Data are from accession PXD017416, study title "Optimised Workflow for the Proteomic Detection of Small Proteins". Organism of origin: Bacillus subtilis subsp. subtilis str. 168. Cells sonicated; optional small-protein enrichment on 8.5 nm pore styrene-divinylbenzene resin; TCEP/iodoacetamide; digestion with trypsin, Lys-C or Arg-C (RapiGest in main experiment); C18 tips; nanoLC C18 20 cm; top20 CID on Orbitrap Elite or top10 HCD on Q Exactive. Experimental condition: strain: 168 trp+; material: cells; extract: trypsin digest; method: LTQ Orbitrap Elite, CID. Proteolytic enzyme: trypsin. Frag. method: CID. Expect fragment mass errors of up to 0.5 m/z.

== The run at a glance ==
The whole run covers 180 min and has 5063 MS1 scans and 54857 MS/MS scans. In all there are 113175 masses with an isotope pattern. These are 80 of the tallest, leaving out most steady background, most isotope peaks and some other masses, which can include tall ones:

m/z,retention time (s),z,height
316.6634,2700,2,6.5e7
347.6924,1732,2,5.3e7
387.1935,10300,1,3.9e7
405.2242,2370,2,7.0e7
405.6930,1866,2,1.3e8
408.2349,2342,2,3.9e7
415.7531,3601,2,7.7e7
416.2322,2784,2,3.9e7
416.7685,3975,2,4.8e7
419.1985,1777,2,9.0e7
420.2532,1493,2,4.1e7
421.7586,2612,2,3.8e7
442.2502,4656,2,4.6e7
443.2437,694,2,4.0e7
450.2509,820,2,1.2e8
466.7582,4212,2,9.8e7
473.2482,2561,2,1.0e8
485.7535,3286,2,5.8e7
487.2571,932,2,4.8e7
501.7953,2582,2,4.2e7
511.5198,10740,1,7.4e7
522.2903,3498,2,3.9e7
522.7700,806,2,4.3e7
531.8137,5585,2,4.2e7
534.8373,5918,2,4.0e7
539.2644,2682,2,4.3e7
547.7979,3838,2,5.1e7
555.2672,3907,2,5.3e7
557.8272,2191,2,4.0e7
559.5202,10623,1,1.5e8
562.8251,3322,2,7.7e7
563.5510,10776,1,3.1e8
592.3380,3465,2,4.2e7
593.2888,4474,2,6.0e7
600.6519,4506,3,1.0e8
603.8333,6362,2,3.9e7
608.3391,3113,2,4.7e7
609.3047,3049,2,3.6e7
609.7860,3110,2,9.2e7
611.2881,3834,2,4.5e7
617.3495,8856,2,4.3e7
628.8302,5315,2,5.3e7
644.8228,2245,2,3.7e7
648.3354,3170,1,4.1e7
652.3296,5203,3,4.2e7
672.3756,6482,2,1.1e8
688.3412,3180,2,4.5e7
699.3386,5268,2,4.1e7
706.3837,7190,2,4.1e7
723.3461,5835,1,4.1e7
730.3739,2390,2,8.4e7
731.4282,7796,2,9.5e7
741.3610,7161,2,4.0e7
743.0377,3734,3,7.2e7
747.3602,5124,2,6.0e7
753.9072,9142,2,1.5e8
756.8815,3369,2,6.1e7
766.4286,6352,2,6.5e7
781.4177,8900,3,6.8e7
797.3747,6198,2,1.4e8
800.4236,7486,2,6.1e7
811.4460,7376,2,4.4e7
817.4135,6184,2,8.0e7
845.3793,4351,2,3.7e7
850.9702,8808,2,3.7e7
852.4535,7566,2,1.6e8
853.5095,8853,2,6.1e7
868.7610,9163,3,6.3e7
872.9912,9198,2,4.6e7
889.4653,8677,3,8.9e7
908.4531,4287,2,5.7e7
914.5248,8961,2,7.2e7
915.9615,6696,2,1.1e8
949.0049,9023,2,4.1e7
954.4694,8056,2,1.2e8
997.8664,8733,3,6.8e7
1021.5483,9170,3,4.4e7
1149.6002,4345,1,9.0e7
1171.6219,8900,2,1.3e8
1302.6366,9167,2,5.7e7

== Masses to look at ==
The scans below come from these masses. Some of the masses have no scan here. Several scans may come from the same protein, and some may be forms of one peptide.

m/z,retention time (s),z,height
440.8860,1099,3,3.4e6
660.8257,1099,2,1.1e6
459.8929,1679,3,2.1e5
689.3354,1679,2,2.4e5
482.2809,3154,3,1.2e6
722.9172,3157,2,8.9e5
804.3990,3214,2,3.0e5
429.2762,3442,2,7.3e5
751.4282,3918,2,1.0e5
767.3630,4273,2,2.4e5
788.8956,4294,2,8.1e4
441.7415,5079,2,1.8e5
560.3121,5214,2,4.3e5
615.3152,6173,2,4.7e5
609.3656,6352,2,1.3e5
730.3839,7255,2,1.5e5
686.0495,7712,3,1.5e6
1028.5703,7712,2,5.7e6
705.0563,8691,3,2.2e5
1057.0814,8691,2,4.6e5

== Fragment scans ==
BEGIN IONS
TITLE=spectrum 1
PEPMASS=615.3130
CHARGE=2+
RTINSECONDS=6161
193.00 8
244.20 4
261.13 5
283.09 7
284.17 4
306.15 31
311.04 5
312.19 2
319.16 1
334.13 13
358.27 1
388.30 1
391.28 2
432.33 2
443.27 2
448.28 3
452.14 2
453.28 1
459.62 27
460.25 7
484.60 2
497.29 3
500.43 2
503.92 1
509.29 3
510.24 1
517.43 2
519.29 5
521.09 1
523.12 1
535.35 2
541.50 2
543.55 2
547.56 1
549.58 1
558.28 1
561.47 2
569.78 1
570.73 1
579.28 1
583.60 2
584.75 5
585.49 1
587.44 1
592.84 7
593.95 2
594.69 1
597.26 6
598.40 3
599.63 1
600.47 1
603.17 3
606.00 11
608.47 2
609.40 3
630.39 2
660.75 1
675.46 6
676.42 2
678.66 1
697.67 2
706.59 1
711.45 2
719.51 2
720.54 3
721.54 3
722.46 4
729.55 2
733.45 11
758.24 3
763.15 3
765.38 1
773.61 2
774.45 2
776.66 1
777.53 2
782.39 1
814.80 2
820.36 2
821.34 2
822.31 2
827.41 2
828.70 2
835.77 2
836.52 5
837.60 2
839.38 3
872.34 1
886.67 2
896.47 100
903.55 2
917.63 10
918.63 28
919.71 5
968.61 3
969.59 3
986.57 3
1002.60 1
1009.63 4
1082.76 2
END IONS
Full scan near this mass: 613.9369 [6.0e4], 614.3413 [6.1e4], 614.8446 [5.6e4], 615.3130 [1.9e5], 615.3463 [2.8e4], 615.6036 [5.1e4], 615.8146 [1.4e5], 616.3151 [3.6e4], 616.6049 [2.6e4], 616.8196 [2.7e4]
Peaks accounted for: 244.20 [y2]; 391.28 [y3]; 448.28 [y4]; 519.29 [y5]; 733.45 [y7]; 896.47 [y8]; 1009.63 [y9]; 334.13 [b2]; 497.29 [b3]; 711.45 [b5]; 839.38 [b7]; 986.57 [b8]; 306.15 [a2]; 606.00 [prec-18^2]
Best match: [+57.0215]-YIYDVAGFPK (more likely than not, 80%)

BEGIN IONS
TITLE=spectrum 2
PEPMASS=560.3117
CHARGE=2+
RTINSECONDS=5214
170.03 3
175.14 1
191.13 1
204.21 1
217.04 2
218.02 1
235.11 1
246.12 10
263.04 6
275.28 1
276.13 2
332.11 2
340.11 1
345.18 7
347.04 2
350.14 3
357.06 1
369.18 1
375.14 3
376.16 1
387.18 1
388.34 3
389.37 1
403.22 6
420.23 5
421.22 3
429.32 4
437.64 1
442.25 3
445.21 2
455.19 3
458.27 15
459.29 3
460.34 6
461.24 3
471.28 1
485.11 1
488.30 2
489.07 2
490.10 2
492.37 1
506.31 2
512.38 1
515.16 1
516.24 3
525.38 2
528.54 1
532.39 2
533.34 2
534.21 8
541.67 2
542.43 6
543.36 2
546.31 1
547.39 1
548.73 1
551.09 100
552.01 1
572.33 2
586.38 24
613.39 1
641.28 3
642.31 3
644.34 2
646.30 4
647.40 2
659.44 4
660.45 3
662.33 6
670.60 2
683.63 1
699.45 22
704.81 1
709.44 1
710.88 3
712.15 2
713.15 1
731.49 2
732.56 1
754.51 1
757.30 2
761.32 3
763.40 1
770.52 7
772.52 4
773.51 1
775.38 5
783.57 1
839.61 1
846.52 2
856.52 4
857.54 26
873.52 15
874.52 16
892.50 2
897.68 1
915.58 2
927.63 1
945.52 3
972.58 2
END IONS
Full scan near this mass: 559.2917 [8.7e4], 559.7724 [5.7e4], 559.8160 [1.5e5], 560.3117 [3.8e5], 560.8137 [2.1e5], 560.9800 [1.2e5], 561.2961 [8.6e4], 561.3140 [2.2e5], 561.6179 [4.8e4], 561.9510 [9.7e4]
Peaks accounted for: 246.12 [y2]; 345.18 [y3]; 458.27 [y4]; 586.38 [y5]; 699.45 [y6]; 770.52 [y7]; 857.54 [y8]; 429.32 [y8^2]; 263.04 [b2]; 350.14 [b3]; 534.21 [b5]; 662.33 [b6]; 775.38 [b7]; 874.52 [b8]; 945.52 [b9]; 403.22 [b4-18]; 516.24 [b5-18]; 644.34 [b6-18]; 856.52 [b8-18]; 551.09 [prec-18^2]; 459.29 [y4 13C]
Best match: FDSALQLVAR (almost certain, 99%)

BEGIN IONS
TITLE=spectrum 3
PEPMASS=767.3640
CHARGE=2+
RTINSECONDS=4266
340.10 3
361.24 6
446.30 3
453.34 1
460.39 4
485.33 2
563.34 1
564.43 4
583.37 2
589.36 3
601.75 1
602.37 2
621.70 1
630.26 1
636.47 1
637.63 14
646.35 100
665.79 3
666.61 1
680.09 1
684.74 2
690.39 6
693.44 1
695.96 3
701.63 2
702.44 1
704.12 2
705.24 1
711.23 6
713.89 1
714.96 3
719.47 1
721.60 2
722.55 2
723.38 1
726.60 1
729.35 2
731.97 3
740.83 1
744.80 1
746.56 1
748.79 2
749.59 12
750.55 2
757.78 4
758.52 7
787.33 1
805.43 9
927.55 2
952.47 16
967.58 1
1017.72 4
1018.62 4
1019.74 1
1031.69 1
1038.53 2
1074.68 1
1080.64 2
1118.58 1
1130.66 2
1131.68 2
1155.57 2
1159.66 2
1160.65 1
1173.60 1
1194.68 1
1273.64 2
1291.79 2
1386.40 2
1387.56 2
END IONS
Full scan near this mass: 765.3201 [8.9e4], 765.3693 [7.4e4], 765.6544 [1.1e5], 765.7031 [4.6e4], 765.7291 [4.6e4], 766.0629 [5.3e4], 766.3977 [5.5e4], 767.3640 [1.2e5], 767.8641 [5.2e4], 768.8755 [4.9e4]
Peaks accounted for: 361.24 [y3]; 460.39 [y4]; 589.36 [y5]; 690.39 [y6]; 805.43 [y7]; 952.47 [y8]; 1080.64 [y9]; 1291.79 [y11]; 646.35 [y11^2]; 340.10 [b3]; 1273.64 [y11-18]; 637.63 [y11-18^2]; 564.43 [b5-18]; 927.55 [b8-18]; 758.52 [prec-18^2]
Best match: ELPNQFDTEVGER (almost certain, 99%)

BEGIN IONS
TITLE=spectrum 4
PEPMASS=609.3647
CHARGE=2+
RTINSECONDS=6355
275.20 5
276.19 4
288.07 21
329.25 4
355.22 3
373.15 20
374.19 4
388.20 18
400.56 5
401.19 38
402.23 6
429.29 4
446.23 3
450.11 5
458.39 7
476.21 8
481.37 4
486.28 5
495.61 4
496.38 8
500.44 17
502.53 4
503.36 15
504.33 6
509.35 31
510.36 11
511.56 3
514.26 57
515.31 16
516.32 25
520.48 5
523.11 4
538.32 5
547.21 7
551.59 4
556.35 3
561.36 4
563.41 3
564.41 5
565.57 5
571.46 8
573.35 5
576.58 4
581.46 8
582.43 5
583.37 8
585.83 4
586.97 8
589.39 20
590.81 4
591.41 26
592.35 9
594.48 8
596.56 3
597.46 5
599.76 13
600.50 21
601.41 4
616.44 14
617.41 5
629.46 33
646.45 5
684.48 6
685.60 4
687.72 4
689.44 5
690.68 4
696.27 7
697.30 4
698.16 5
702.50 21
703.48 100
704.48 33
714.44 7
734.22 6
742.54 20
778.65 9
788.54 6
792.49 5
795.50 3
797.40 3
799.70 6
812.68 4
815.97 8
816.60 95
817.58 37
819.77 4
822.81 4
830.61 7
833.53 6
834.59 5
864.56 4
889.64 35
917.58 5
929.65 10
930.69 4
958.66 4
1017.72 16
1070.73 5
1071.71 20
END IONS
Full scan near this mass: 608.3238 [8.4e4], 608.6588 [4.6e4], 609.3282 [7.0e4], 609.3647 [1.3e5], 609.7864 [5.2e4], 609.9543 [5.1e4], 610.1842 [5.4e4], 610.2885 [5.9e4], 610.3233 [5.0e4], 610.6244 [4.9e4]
Peaks accounted for: 388.20 [y3]; 516.32 [y4]; 629.46 [y5]; 742.54 [y6]; 889.64 [y7]; 1017.72 [y8]; 509.35 [y8^2]; 329.25 [b3]; 476.21 [b4]; 589.39 [b5]; 702.50 [b6]; 830.61 [b7]; 958.66 [b8]; 1071.71 [b9]; 458.39 [b4-18]; 571.46 [b5-18]; 684.48 [b6-18]; 600.50 [prec-18^2]
Best match: SLQFLIQQLK (almost certain, 99%)

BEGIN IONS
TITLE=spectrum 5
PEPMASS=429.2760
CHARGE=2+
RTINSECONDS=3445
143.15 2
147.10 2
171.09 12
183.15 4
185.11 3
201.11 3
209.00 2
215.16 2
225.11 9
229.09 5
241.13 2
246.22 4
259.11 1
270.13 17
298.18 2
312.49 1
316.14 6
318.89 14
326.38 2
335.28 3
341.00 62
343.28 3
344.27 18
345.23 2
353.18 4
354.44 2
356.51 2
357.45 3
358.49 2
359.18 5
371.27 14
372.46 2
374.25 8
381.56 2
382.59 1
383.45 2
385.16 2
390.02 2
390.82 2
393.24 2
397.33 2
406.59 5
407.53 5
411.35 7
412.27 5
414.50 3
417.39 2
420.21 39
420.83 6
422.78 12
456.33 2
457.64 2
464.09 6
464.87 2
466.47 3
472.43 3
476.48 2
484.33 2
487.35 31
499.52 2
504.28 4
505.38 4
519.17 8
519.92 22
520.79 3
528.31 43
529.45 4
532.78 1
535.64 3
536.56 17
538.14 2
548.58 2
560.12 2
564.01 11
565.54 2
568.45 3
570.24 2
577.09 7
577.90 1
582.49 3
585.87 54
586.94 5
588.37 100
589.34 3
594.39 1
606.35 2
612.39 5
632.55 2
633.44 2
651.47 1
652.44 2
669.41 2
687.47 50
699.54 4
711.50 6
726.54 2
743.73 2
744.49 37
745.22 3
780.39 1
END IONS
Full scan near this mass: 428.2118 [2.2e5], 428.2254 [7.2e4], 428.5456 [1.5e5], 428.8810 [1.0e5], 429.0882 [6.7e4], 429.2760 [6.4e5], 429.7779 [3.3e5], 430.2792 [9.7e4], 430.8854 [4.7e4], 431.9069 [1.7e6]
Peaks accounted for: 147.10 [y1]; 246.22 [y2]; 374.25 [y3]; 487.35 [y4]; 588.37 [y5]; 687.47 [y6]; 344.27 [y6^2]; 744.49 [y7]; 171.09 [b2]; 270.13 [b3]; 371.27 [b4]; 484.33 [b5]; 612.39 [b6]; 711.50 [b7]; 726.54 [y7-18]; 353.18 [b4-18]; 143.15 [a2]; 343.28 [a4]; 420.21 [prec-18^2]; 372.46 [b4 13C]; 589.34 [y5 13C]
Best match: LGVTLQVK (almost certain, 99%)

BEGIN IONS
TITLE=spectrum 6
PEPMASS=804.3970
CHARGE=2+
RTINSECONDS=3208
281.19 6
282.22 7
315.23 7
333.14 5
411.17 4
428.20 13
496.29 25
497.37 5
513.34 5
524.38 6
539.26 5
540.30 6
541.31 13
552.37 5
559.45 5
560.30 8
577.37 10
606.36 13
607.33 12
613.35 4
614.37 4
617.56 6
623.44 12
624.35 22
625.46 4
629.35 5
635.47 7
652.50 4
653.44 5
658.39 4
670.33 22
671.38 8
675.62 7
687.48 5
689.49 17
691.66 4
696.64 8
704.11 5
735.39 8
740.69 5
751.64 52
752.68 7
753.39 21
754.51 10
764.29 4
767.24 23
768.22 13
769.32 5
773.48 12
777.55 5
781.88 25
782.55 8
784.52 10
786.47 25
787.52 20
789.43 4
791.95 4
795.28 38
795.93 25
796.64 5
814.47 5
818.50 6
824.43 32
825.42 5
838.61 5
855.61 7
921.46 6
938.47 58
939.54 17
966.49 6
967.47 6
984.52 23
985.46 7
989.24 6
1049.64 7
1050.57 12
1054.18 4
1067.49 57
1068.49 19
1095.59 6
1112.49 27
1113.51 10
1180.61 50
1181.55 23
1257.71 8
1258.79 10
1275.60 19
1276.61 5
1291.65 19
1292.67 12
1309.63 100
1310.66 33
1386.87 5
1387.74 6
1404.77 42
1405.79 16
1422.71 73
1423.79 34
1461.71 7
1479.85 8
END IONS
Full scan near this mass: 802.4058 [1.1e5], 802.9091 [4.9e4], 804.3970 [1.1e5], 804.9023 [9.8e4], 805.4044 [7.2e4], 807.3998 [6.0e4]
Peaks accounted for: 333.14 [y3]; 496.29 [y4]; 624.35 [y5]; 753.39 [y6]; 824.43 [y7]; 938.47 [y8]; 1067.49 [y9]; 1180.61 [y10]; 1309.63 [y11]; 1422.71 [y12]; 428.20 [b3]; 541.31 [b4]; 670.33 [b5]; 784.52 [b6]; 855.61 [b7]; 984.52 [b8]; 1112.49 [b9]; 1275.60 [b10]; 1404.77 [b11]; 1461.71 [b12]; 315.23 [y3-18]; 606.36 [y5-18]; 735.39 [y6-18]; 921.46 [y8-17]; 1050.57 [y9-17]; 1291.65 [y11-18]; 281.19 [b2-18]; 282.22 [b2-17]; 411.17 [b3-17]; 524.38 [b4-17]; 652.50 [b5-18]; 653.44 [b5-17]; 966.49 [b8-18]; 1095.59 [b9-17]; 1257.71 [b10-18]; 1387.74 [b11-17]; 513.34 [a4]; 795.28 [prec-18^2]; 497.37 [y4 13C]; 625.46 [y5 13C]; 671.38 [b5 13C]; 754.51 [y6 13C]; 825.42 [y7 13C]; 939.54 [y8 13C]; 985.46 [b8 13C]; 1068.49 [y9 13C]; 1113.51 [b9 13C]; 1181.55 [y10 13C]; 1276.61 [b10 13C]; 1292.67 [y11-18 13C]; 1310.66 [y11 13C]; 1405.79 [b11 13C]; 1423.79 [y12 13C]
Best match: [+57.0215]-KLELENAEQYEGK (more likely than not, 75%)

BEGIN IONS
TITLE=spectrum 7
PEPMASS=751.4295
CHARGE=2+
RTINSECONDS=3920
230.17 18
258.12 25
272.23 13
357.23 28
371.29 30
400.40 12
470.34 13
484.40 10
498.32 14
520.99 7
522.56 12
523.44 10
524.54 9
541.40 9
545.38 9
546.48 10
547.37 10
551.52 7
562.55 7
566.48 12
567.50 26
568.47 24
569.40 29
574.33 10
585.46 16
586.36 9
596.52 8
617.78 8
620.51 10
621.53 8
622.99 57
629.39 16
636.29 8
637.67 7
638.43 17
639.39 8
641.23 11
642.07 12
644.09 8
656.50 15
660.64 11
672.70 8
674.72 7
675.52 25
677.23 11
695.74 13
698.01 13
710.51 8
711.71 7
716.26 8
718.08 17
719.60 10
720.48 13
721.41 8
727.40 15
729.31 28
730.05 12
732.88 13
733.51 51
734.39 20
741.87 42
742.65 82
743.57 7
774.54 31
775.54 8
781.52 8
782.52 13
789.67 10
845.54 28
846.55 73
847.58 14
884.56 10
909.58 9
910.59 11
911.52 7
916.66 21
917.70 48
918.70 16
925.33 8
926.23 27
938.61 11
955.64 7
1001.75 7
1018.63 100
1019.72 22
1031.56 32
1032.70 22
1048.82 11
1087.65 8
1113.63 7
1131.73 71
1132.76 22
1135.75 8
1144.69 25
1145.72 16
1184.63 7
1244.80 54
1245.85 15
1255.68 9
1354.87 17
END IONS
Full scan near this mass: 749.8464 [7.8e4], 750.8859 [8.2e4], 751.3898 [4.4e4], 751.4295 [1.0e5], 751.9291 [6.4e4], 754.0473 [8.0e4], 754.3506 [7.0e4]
Peaks accounted for: 272.23 [y2]; 400.40 [y3]; 547.37 [y4]; 675.52 [y6]; 789.67 [y7]; 846.55 [y8]; 917.70 [y9]; 1018.63 [y10]; 1131.73 [y11]; 566.48 [y11^2]; 1244.80 [y12]; 622.99 [y12^2]; 672.70 [y13^2]; 258.12 [b2]; 371.29 [b3]; 484.40 [b4]; 585.46 [b5]; 656.50 [b6]; 884.56 [b9]; 955.64 [b10]; 1113.63 [y11-18]; 567.50 [b5-18]; 638.43 [b6-18]; 938.61 [b10-17]; 230.17 [a2]; 742.65 [prec-18^2]; 639.39 [b6-18 13C]; 847.58 [y8 13C]; 918.70 [y9 13C]; 1019.72 [y10 13C]; 1132.76 [y11 13C]; 1245.85 [y12 13C]
Best match: [+57.0215]-TVIITAGNGAFKPR (more likely than not, 75%)

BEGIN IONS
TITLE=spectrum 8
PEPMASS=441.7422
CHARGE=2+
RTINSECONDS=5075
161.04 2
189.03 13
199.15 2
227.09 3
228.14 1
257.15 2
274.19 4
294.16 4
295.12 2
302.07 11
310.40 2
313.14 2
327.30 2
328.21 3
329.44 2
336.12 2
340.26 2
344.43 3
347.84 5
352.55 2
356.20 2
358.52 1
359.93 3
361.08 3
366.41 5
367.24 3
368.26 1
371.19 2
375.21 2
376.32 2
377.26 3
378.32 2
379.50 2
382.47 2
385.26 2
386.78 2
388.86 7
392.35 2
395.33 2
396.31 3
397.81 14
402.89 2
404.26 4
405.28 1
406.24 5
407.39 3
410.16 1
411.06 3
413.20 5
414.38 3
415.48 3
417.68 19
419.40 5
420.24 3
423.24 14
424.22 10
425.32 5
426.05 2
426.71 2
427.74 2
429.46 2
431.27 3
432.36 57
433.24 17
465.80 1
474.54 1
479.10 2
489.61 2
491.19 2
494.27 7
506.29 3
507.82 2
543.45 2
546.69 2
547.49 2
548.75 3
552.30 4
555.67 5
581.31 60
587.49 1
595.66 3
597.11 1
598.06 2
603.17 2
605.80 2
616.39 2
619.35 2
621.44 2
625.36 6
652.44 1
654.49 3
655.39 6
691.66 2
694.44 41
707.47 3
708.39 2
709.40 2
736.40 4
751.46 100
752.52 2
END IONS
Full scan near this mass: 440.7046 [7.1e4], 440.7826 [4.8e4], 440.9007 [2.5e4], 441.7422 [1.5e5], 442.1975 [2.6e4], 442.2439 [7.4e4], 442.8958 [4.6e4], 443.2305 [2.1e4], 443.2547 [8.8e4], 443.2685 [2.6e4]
Peaks accounted for: 294.16 [y2]; 494.27 [y4]; 581.31 [y5]; 694.44 [y6]; 751.46 [y7]; 189.03 [b2]; 302.07 [b3]; 736.40 [b7]; 161.04 [a2]; 274.19 [a3]; 432.36 [prec-18^2]; 752.52 [y7 13C]
Best match: MGISSLFK (almost certain, 99%)

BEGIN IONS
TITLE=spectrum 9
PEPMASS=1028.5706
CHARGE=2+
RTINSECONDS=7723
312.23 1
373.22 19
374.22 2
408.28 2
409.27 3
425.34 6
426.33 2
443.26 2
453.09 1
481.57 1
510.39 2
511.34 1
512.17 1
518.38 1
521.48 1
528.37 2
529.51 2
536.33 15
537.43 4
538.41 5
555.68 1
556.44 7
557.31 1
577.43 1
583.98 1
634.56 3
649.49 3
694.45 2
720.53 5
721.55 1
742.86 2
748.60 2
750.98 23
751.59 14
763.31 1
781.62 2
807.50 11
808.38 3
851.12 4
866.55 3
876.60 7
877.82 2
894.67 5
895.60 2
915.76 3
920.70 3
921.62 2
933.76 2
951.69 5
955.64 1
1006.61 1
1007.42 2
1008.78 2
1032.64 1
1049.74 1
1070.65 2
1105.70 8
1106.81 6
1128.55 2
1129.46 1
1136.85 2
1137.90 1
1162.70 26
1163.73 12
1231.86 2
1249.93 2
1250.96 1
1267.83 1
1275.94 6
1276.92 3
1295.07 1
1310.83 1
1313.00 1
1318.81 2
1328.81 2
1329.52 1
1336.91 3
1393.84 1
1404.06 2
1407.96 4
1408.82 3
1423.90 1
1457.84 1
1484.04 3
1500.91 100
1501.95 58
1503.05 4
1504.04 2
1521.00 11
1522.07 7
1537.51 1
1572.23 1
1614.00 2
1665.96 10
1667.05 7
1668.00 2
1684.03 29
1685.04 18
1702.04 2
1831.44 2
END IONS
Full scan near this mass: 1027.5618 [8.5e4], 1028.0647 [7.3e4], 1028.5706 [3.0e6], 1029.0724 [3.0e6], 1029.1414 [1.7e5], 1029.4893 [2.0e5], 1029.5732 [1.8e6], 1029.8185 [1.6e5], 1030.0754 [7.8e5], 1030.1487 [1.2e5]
Peaks accounted for: 373.22 [y3]; 536.33 [y4]; 649.49 [y5]; 720.53 [y6]; 807.50 [y7]; 920.70 [y8]; 1105.70 [y10]; 1162.70 [y11]; 1275.94 [y12]; 1500.91 [y14]; 750.98 [y14^2]; 851.12 [y16^2]; 915.76 [y17^2]; 556.44 [b5]; 894.67 [b8]; 951.69 [b9]; 1136.85 [b11]; 1336.91 [b13]; 1407.96 [b14]; 1521.00 [b15]; 1684.03 [b16]; 425.34 [b4-18]; 538.41 [b5-18]; 876.60 [b8-18]; 933.76 [b9-18]; 1231.86 [b12-18]; 1665.96 [b16-18]; 866.55 [a8]; 374.22 [y3 13C]; 426.33 [b4-18 13C]; 537.43 [y4 13C]; 557.31 [b5 13C]; 721.55 [y6 13C]; 808.38 [y7 13C]; 895.60 [b8 13C]; 1106.81 [y10 13C]; 1137.90 [b11 13C]; 1163.73 [y11 13C]; 1276.92 [y12 13C]; 1408.82 [b14 13C]; 1501.95 [y14 13C]; 1522.07 [b15 13C]; 1685.04 [b16 13C]
Best match: IIESLPQLGGQLSALYPEK (almost certain, 99%)

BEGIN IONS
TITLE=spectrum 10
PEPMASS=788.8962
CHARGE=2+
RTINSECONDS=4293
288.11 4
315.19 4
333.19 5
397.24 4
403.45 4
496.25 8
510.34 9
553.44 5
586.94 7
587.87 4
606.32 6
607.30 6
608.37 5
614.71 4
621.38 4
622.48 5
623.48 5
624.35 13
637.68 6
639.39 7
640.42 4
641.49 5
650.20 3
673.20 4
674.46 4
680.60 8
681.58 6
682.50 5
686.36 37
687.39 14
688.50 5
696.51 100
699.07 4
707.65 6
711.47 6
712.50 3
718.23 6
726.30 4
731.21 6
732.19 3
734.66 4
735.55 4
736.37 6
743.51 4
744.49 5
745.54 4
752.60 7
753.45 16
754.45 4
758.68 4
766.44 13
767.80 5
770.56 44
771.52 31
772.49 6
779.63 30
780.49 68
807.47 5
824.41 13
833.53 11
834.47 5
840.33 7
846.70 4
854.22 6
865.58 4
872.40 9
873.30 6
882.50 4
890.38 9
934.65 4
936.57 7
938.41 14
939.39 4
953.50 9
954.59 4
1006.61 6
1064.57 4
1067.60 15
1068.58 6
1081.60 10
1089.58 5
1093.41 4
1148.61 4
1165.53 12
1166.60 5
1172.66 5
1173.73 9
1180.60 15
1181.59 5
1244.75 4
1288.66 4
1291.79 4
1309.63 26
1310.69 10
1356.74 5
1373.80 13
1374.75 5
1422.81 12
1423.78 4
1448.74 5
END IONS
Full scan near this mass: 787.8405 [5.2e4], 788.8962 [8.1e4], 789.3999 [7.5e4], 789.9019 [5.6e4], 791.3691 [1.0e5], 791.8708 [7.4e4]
Peaks accounted for: 333.19 [y3]; 496.25 [y4]; 624.35 [y5]; 824.41 [y7]; 938.41 [y8]; 1067.60 [y9]; 1180.60 [y10]; 1309.63 [y11]; 1422.81 [y12]; 397.24 [b3]; 510.34 [b4]; 639.39 [b5]; 953.50 [b8]; 1081.60 [b9]; 1244.75 [b10]; 1373.80 [b11]; 315.19 [y3-18]; 606.32 [y5-18]; 621.38 [b5-18]; 622.48 [b5-17]; 936.57 [b8-17]; 1064.57 [b9-17]; 1356.74 [b11-17]; 753.45 [b6 or y6]; 779.63 [prec-18^2]; 939.39 [y8 13C]; 954.59 [b8 13C]; 1068.58 [y9 13C]; 1181.59 [y10 13C]; 1310.69 [y11 13C]; 1374.75 [b11 13C]; 1423.78 [y12 13C]
Best match: [+26.0157]-KLELENAEQYEGK (highly likely, 85%)

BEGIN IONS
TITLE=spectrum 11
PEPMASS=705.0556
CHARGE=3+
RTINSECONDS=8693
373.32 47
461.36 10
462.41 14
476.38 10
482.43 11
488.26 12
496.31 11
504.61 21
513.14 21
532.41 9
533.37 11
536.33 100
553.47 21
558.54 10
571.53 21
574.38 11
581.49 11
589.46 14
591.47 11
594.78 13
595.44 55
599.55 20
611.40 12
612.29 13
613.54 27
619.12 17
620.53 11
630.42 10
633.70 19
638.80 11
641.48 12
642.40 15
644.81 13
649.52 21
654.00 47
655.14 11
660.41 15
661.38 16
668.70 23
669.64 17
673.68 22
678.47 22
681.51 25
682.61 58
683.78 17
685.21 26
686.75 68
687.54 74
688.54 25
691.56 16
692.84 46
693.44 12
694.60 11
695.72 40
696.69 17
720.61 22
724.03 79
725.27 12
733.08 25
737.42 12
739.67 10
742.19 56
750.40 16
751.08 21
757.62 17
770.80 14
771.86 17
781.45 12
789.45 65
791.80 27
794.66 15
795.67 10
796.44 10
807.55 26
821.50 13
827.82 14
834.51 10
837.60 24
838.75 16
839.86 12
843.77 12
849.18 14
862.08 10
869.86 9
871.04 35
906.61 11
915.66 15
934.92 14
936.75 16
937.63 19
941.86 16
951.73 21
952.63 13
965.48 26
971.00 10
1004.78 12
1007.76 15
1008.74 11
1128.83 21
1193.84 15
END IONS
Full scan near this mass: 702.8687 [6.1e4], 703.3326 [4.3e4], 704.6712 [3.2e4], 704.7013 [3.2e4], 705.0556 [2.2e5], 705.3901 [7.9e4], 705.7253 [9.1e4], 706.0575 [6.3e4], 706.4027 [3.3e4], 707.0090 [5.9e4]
Against scan 9, this peptide measures about 57.02 Da heavier. Recurring here: that scan's y3, y4, y5, y6, y14^2 and y17^2. Moved by the same mass: scan 9's b5 to 613.54, b8 to 951.73, b11 to 1193.84.
Peaks accounted for: 373.32 [y3]; 536.33 [y4]; 649.52 [y5]; 720.61 [y6]; 553.47 [y10^2]; 751.08 [y14^2]; 915.66 [y17^2]; 613.54 [b5]; 951.73 [b8]; 533.37 [b10^2]; 1193.84 [b11]; 654.00 [b12^2]; 733.08 [b14^2]; 789.45 [b15^2]; 871.04 [b16^2]; 595.44 [b5-18]; 724.03 [b14-18^2]; 807.55 [y7 or y15^2]; 952.63 [b8 13C]
Best match: [+57.0215]-IIESLPQLGGQLSALYPEK (more likely than not, 65%)

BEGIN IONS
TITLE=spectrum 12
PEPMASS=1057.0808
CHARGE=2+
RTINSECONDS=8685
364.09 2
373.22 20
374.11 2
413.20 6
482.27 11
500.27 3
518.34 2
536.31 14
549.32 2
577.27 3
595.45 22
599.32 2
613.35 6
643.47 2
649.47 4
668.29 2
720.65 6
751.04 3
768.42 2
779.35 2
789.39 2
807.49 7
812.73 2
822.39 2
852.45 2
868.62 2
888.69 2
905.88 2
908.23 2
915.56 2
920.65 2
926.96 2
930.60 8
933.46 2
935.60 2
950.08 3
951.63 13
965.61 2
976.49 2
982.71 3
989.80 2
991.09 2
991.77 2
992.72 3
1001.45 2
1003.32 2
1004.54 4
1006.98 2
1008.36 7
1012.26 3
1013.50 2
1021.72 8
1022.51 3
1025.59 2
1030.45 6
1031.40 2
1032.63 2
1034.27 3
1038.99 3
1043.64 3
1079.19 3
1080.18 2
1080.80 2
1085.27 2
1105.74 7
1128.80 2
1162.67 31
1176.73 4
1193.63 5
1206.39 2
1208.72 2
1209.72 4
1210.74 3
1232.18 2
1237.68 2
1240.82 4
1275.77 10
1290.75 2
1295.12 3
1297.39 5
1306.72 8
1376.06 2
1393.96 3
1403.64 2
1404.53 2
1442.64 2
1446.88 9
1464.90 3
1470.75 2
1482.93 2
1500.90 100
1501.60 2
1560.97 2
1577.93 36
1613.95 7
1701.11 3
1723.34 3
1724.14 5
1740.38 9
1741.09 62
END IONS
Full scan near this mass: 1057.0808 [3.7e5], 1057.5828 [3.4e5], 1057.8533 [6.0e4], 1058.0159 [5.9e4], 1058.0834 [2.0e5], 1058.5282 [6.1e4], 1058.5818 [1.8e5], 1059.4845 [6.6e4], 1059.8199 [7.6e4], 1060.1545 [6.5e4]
Against scan 9, the neutral mass is about 57.02 Da heavier. Recurring here: that scan's y5, y7, y8, y10, y11, y12, y14 and y14^2. Shifted by that mass: scan 9's b5 to 613.35, b8 to 951.63, b11 to 1193.63, b13 to 1393.96, b14 to 1464.90.
Peaks accounted for: 373.22 [y3]; 536.31 [y4]; 649.47 [y5]; 807.49 [y7]; 920.65 [y8]; 1105.74 [y10]; 1162.67 [y11]; 1275.77 [y12]; 1500.90 [y14]; 751.04 [y14^2]; 1613.95 [y15]; 1701.11 [y16]; 413.20 [b3]; 500.27 [b4]; 613.35 [b5]; 951.63 [b8]; 1193.63 [b11]; 1306.72 [b12]; 1393.96 [b13]; 1464.90 [b14]; 1577.93 [b15]; 1741.09 [b16]; 1482.93 [y14-18]; 482.27 [b4-18]; 595.45 [b5-18]; 1176.73 [b11-17]; 1446.88 [b14-18]; 374.11 [y3 13C]
Best match: [+57.0215]-IIESLPQLGGQLSALYPEK (more likely than not, 75%)

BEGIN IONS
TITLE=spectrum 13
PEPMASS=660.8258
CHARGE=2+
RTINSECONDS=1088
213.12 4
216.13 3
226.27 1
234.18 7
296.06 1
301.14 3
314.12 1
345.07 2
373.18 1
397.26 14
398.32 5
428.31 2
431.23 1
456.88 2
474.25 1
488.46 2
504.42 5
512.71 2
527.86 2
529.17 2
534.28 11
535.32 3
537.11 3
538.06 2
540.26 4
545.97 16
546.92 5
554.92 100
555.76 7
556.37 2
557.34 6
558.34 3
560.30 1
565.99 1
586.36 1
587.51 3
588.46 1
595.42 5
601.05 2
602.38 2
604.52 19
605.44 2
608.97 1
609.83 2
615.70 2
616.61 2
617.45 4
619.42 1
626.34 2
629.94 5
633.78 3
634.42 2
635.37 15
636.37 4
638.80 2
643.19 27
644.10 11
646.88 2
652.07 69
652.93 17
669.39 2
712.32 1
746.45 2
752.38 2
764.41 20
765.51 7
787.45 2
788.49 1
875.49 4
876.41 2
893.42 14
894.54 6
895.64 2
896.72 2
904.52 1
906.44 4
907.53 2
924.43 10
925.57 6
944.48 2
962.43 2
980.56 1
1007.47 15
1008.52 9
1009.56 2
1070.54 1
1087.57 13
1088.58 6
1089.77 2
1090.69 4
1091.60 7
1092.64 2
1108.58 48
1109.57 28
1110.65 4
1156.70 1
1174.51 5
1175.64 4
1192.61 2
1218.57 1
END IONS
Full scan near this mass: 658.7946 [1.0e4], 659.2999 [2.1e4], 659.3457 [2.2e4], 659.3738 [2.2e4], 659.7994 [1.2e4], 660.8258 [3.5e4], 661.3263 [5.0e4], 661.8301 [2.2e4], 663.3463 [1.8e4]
Peaks accounted for: 234.18 [y2]; 397.26 [y3]; 534.28 [y4]; 635.37 [y5]; 764.41 [y6]; 893.42 [y7]; 1007.47 [y8]; 504.42 [y8^2]; 1108.58 [y9]; 554.92 [y9^2]; 604.52 [y10^2]; 213.12 [b2]; 428.31 [b4]; 557.34 [b5]; 924.43 [b8]; 1087.57 [b9]; 1174.51 [b10]; 216.13 [y2-18]; 875.49 [y7-18]; 1091.60 [y9-17]; 545.97 [y9-18^2]; 540.26 [b5-17]; 906.44 [b8-18]; 652.07 [prec-18^2]; 535.32 [y4 13C]; 636.37 [y5 13C]; 765.51 [y6 13C]; 894.54 [y7 13C]; 925.57 [b8 13C]; 1008.52 [y8 13C]; 1088.58 [b9 13C]; 1092.64 [y9-17 13C]; 1109.57 [y9 13C]; 1175.64 [b10 13C]
Best match: LVTNEETHYSK (almost certain, 99%)

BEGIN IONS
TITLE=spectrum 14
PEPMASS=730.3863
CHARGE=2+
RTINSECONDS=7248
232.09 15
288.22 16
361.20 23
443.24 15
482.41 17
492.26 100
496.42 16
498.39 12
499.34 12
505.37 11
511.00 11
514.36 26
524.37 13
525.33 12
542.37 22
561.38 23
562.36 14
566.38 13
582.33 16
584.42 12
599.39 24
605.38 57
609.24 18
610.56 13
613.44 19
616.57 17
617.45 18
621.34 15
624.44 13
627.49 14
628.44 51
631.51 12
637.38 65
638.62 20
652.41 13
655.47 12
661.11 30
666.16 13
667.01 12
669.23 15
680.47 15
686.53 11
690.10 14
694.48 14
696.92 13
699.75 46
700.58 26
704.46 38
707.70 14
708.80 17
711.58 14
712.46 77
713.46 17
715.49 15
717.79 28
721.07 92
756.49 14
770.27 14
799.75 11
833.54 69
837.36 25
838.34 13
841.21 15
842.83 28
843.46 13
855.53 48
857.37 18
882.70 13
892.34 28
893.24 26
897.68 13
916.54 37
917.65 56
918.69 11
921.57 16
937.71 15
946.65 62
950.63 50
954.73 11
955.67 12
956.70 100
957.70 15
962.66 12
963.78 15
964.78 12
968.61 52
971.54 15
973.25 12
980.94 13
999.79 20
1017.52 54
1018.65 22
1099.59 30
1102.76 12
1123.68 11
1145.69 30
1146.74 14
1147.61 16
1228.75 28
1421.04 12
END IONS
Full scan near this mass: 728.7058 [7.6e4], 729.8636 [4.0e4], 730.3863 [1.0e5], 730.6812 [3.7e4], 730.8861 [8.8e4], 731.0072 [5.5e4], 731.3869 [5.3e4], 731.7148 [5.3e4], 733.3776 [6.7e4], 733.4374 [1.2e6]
Peaks accounted for: 232.09 [y2]; 361.20 [y3]; 492.26 [y4]; 605.38 [y5]; 704.46 [y6]; 833.54 [y7]; 946.65 [y8]; 1017.52 [y9]; 1145.69 [y10]; 637.38 [y11^2]; 443.24 [b4]; 514.36 [b5]; 627.49 [b6]; 756.49 [b7]; 855.53 [b8]; 968.61 [b9]; 1099.59 [b10]; 1228.75 [b11]; 496.42 [b5-18]; 950.63 [b9-18]; 721.07 [prec-18^2]; 1018.65 [y9 13C]; 1146.74 [y10 13C]
Best match: SVQQALEVLMEGR (highly likely, 90%)

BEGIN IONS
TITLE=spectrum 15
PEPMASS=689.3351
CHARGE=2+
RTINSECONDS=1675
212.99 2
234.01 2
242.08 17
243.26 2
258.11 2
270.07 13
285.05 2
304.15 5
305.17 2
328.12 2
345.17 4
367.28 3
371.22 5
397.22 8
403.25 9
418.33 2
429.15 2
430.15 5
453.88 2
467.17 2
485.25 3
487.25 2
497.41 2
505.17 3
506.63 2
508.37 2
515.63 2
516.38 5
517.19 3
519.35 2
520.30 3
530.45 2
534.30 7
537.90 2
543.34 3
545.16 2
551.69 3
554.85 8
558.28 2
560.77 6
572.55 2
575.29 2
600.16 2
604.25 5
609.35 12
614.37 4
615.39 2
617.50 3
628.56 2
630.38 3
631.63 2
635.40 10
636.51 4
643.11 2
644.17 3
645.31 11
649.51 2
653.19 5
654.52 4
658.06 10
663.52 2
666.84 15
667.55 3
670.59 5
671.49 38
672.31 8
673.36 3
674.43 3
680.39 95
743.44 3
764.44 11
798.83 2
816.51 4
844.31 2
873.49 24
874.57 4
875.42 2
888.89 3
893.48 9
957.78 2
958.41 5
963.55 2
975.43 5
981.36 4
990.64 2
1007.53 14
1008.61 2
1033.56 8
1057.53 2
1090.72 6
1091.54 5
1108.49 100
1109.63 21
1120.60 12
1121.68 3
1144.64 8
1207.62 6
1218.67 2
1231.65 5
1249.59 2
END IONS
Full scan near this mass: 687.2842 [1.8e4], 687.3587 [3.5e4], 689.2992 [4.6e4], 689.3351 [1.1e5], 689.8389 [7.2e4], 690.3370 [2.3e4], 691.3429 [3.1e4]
Compared with scan 13, this peptide measures about 57.02 Da heavier. Shared peaks include that scan's y3, y4, y5, y6, y7, y8, y9 and y9^2. Shifted by that mass: scan 13's b2 to 270.07, b4 to 485.25, b5 to 614.37, b9 to 1144.64, b10 to 1231.65.
Peaks accounted for: 397.22 [y3]; 534.30 [y4]; 635.40 [y5]; 764.44 [y6]; 893.48 [y7]; 1007.53 [y8]; 1108.49 [y9]; 554.85 [y9^2]; 1207.62 [y10]; 270.07 [b2]; 371.22 [b3]; 485.25 [b4]; 614.37 [b5]; 743.44 [b6]; 1144.64 [b9]; 1231.65 [b10]; 516.38 [y4-18]; 963.55 [b8-18]; 816.51 [a7]; 680.39 [prec-18^2]; 615.39 [b5 13C]; 636.51 [y5 13C]; 1008.61 [y8 13C]; 1109.63 [y9 13C]
Best match: [+57.0215]-LVTNEETHYSK (highly likely, 85%)

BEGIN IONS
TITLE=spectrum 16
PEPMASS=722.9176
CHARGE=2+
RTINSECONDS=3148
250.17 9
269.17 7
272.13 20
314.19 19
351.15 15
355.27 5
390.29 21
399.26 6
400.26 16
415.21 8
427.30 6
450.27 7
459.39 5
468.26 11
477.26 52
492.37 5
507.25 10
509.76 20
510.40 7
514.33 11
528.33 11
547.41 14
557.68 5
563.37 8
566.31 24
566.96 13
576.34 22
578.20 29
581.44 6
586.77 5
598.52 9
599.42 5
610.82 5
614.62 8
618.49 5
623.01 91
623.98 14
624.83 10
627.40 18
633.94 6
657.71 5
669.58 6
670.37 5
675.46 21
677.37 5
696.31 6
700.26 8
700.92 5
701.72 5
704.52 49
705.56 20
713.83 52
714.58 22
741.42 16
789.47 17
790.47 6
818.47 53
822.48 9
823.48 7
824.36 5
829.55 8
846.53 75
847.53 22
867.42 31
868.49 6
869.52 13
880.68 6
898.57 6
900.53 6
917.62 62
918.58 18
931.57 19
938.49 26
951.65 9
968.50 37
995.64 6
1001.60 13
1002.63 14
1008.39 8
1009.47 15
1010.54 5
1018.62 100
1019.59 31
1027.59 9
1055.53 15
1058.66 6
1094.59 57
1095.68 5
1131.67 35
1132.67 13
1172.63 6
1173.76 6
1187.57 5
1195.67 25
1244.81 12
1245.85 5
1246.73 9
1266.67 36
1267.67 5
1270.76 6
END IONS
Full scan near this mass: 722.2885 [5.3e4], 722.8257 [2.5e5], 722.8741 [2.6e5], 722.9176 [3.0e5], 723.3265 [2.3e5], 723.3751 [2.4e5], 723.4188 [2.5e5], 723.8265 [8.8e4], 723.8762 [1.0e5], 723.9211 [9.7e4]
Peaks accounted for: 272.13 [y2]; 400.26 [y3]; 547.41 [y4]; 618.49 [y5]; 675.46 [y6]; 789.47 [y7]; 846.53 [y8]; 917.62 [y9]; 459.39 [y9^2]; 1018.62 [y10]; 509.76 [y10^2]; 1131.67 [y11]; 566.31 [y11^2]; 1244.81 [y12]; 623.01 [y12^2]; 314.19 [b3]; 427.30 [b4]; 528.33 [b5]; 599.42 [b6]; 898.57 [b10]; 1173.76 [b12]; 1270.76 [b13]; 829.55 [y8-17]; 900.53 [y9-17]; 1001.60 [y10-17]; 510.40 [b5-18]; 581.44 [b6-18]; 880.68 [b10-18]; 1027.59 [b11-18]; 399.26 [a4]; 713.83 [prec-18^2]; 790.47 [y7 13C]; 847.53 [y8 13C]; 918.58 [y9 13C]; 1019.59 [y10 13C]; 1132.67 [y11 13C]; 1245.85 [y12 13C]
Best match: TVIITAGNGAFKPR (almost certain, 99%)

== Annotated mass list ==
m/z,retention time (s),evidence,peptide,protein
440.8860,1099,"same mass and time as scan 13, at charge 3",LVTNEETHYSK,yumC
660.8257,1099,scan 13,LVTNEETHYSK,yumC
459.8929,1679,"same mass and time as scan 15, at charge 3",[+57.0215]-LVTNEETHYSK,yumC
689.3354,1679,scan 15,[+57.0215]-LVTNEETHYSK,yumC
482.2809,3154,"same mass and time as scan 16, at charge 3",TVIITAGNGAFKPR,yumC
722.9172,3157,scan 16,TVIITAGNGAFKPR,yumC
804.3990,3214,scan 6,[+57.0215]-KLELENAEQYEGK (uncertain),"yumC, if the peptide is right"
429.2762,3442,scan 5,LGVTLQVK,ohrA
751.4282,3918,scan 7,[+57.0215]-TVIITAGNGAFKPR (uncertain),"yumC, if the peptide is right"
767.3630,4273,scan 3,ELPNQFDTEVGER,bmrA
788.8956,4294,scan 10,[+26.0157]-KLELENAEQYEGK,yumC
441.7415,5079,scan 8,MGISSLFK,bmrA
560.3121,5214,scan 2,FDSALQLVAR,ohrA
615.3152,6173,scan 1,[+57.0215]-YIYDVAGFPK (uncertain),"yumC, if the peptide is right"
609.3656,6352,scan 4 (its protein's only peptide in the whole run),SLQFLIQQLK,vmlR (rests on one peptide)
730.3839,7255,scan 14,SVQQALEVLMEGR,bmrA
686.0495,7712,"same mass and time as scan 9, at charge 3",IIESLPQLGGQLSALYPEK,yumC
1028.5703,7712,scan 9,IIESLPQLGGQLSALYPEK,yumC
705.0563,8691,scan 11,[+57.0215]-IIESLPQLGGQLSALYPEK (uncertain),"yumC, if the peptide is right"
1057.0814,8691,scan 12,[+57.0215]-IIESLPQLGGQLSALYPEK (uncertain),"yumC, if the peptide is right"

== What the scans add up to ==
- Scans 2 and 5: 2 peptides of Organic hydroperoxide resistance protein OhrA (ohrA, O34762). These scans cover residues 60-69 and 96-103 of its 141 residues.
- Scans 3, 8 and 14: 3 peptides of Multidrug resistance ABC transporter ATP-binding/permease protein BmrA (bmrA, O06967). These scans cover residues 231-238, 463-475 and 516-528 of its 589 residues.
- Scans 9, 10, 13, 15 and 16: 4 peptides of Ferredoxin--NADP reductase 2 (yumC, O05268). These scans cover residues 35-53 and 103-140 of its 332 residues. Scans 1, 6, 7, 11 and 12 may belong here too.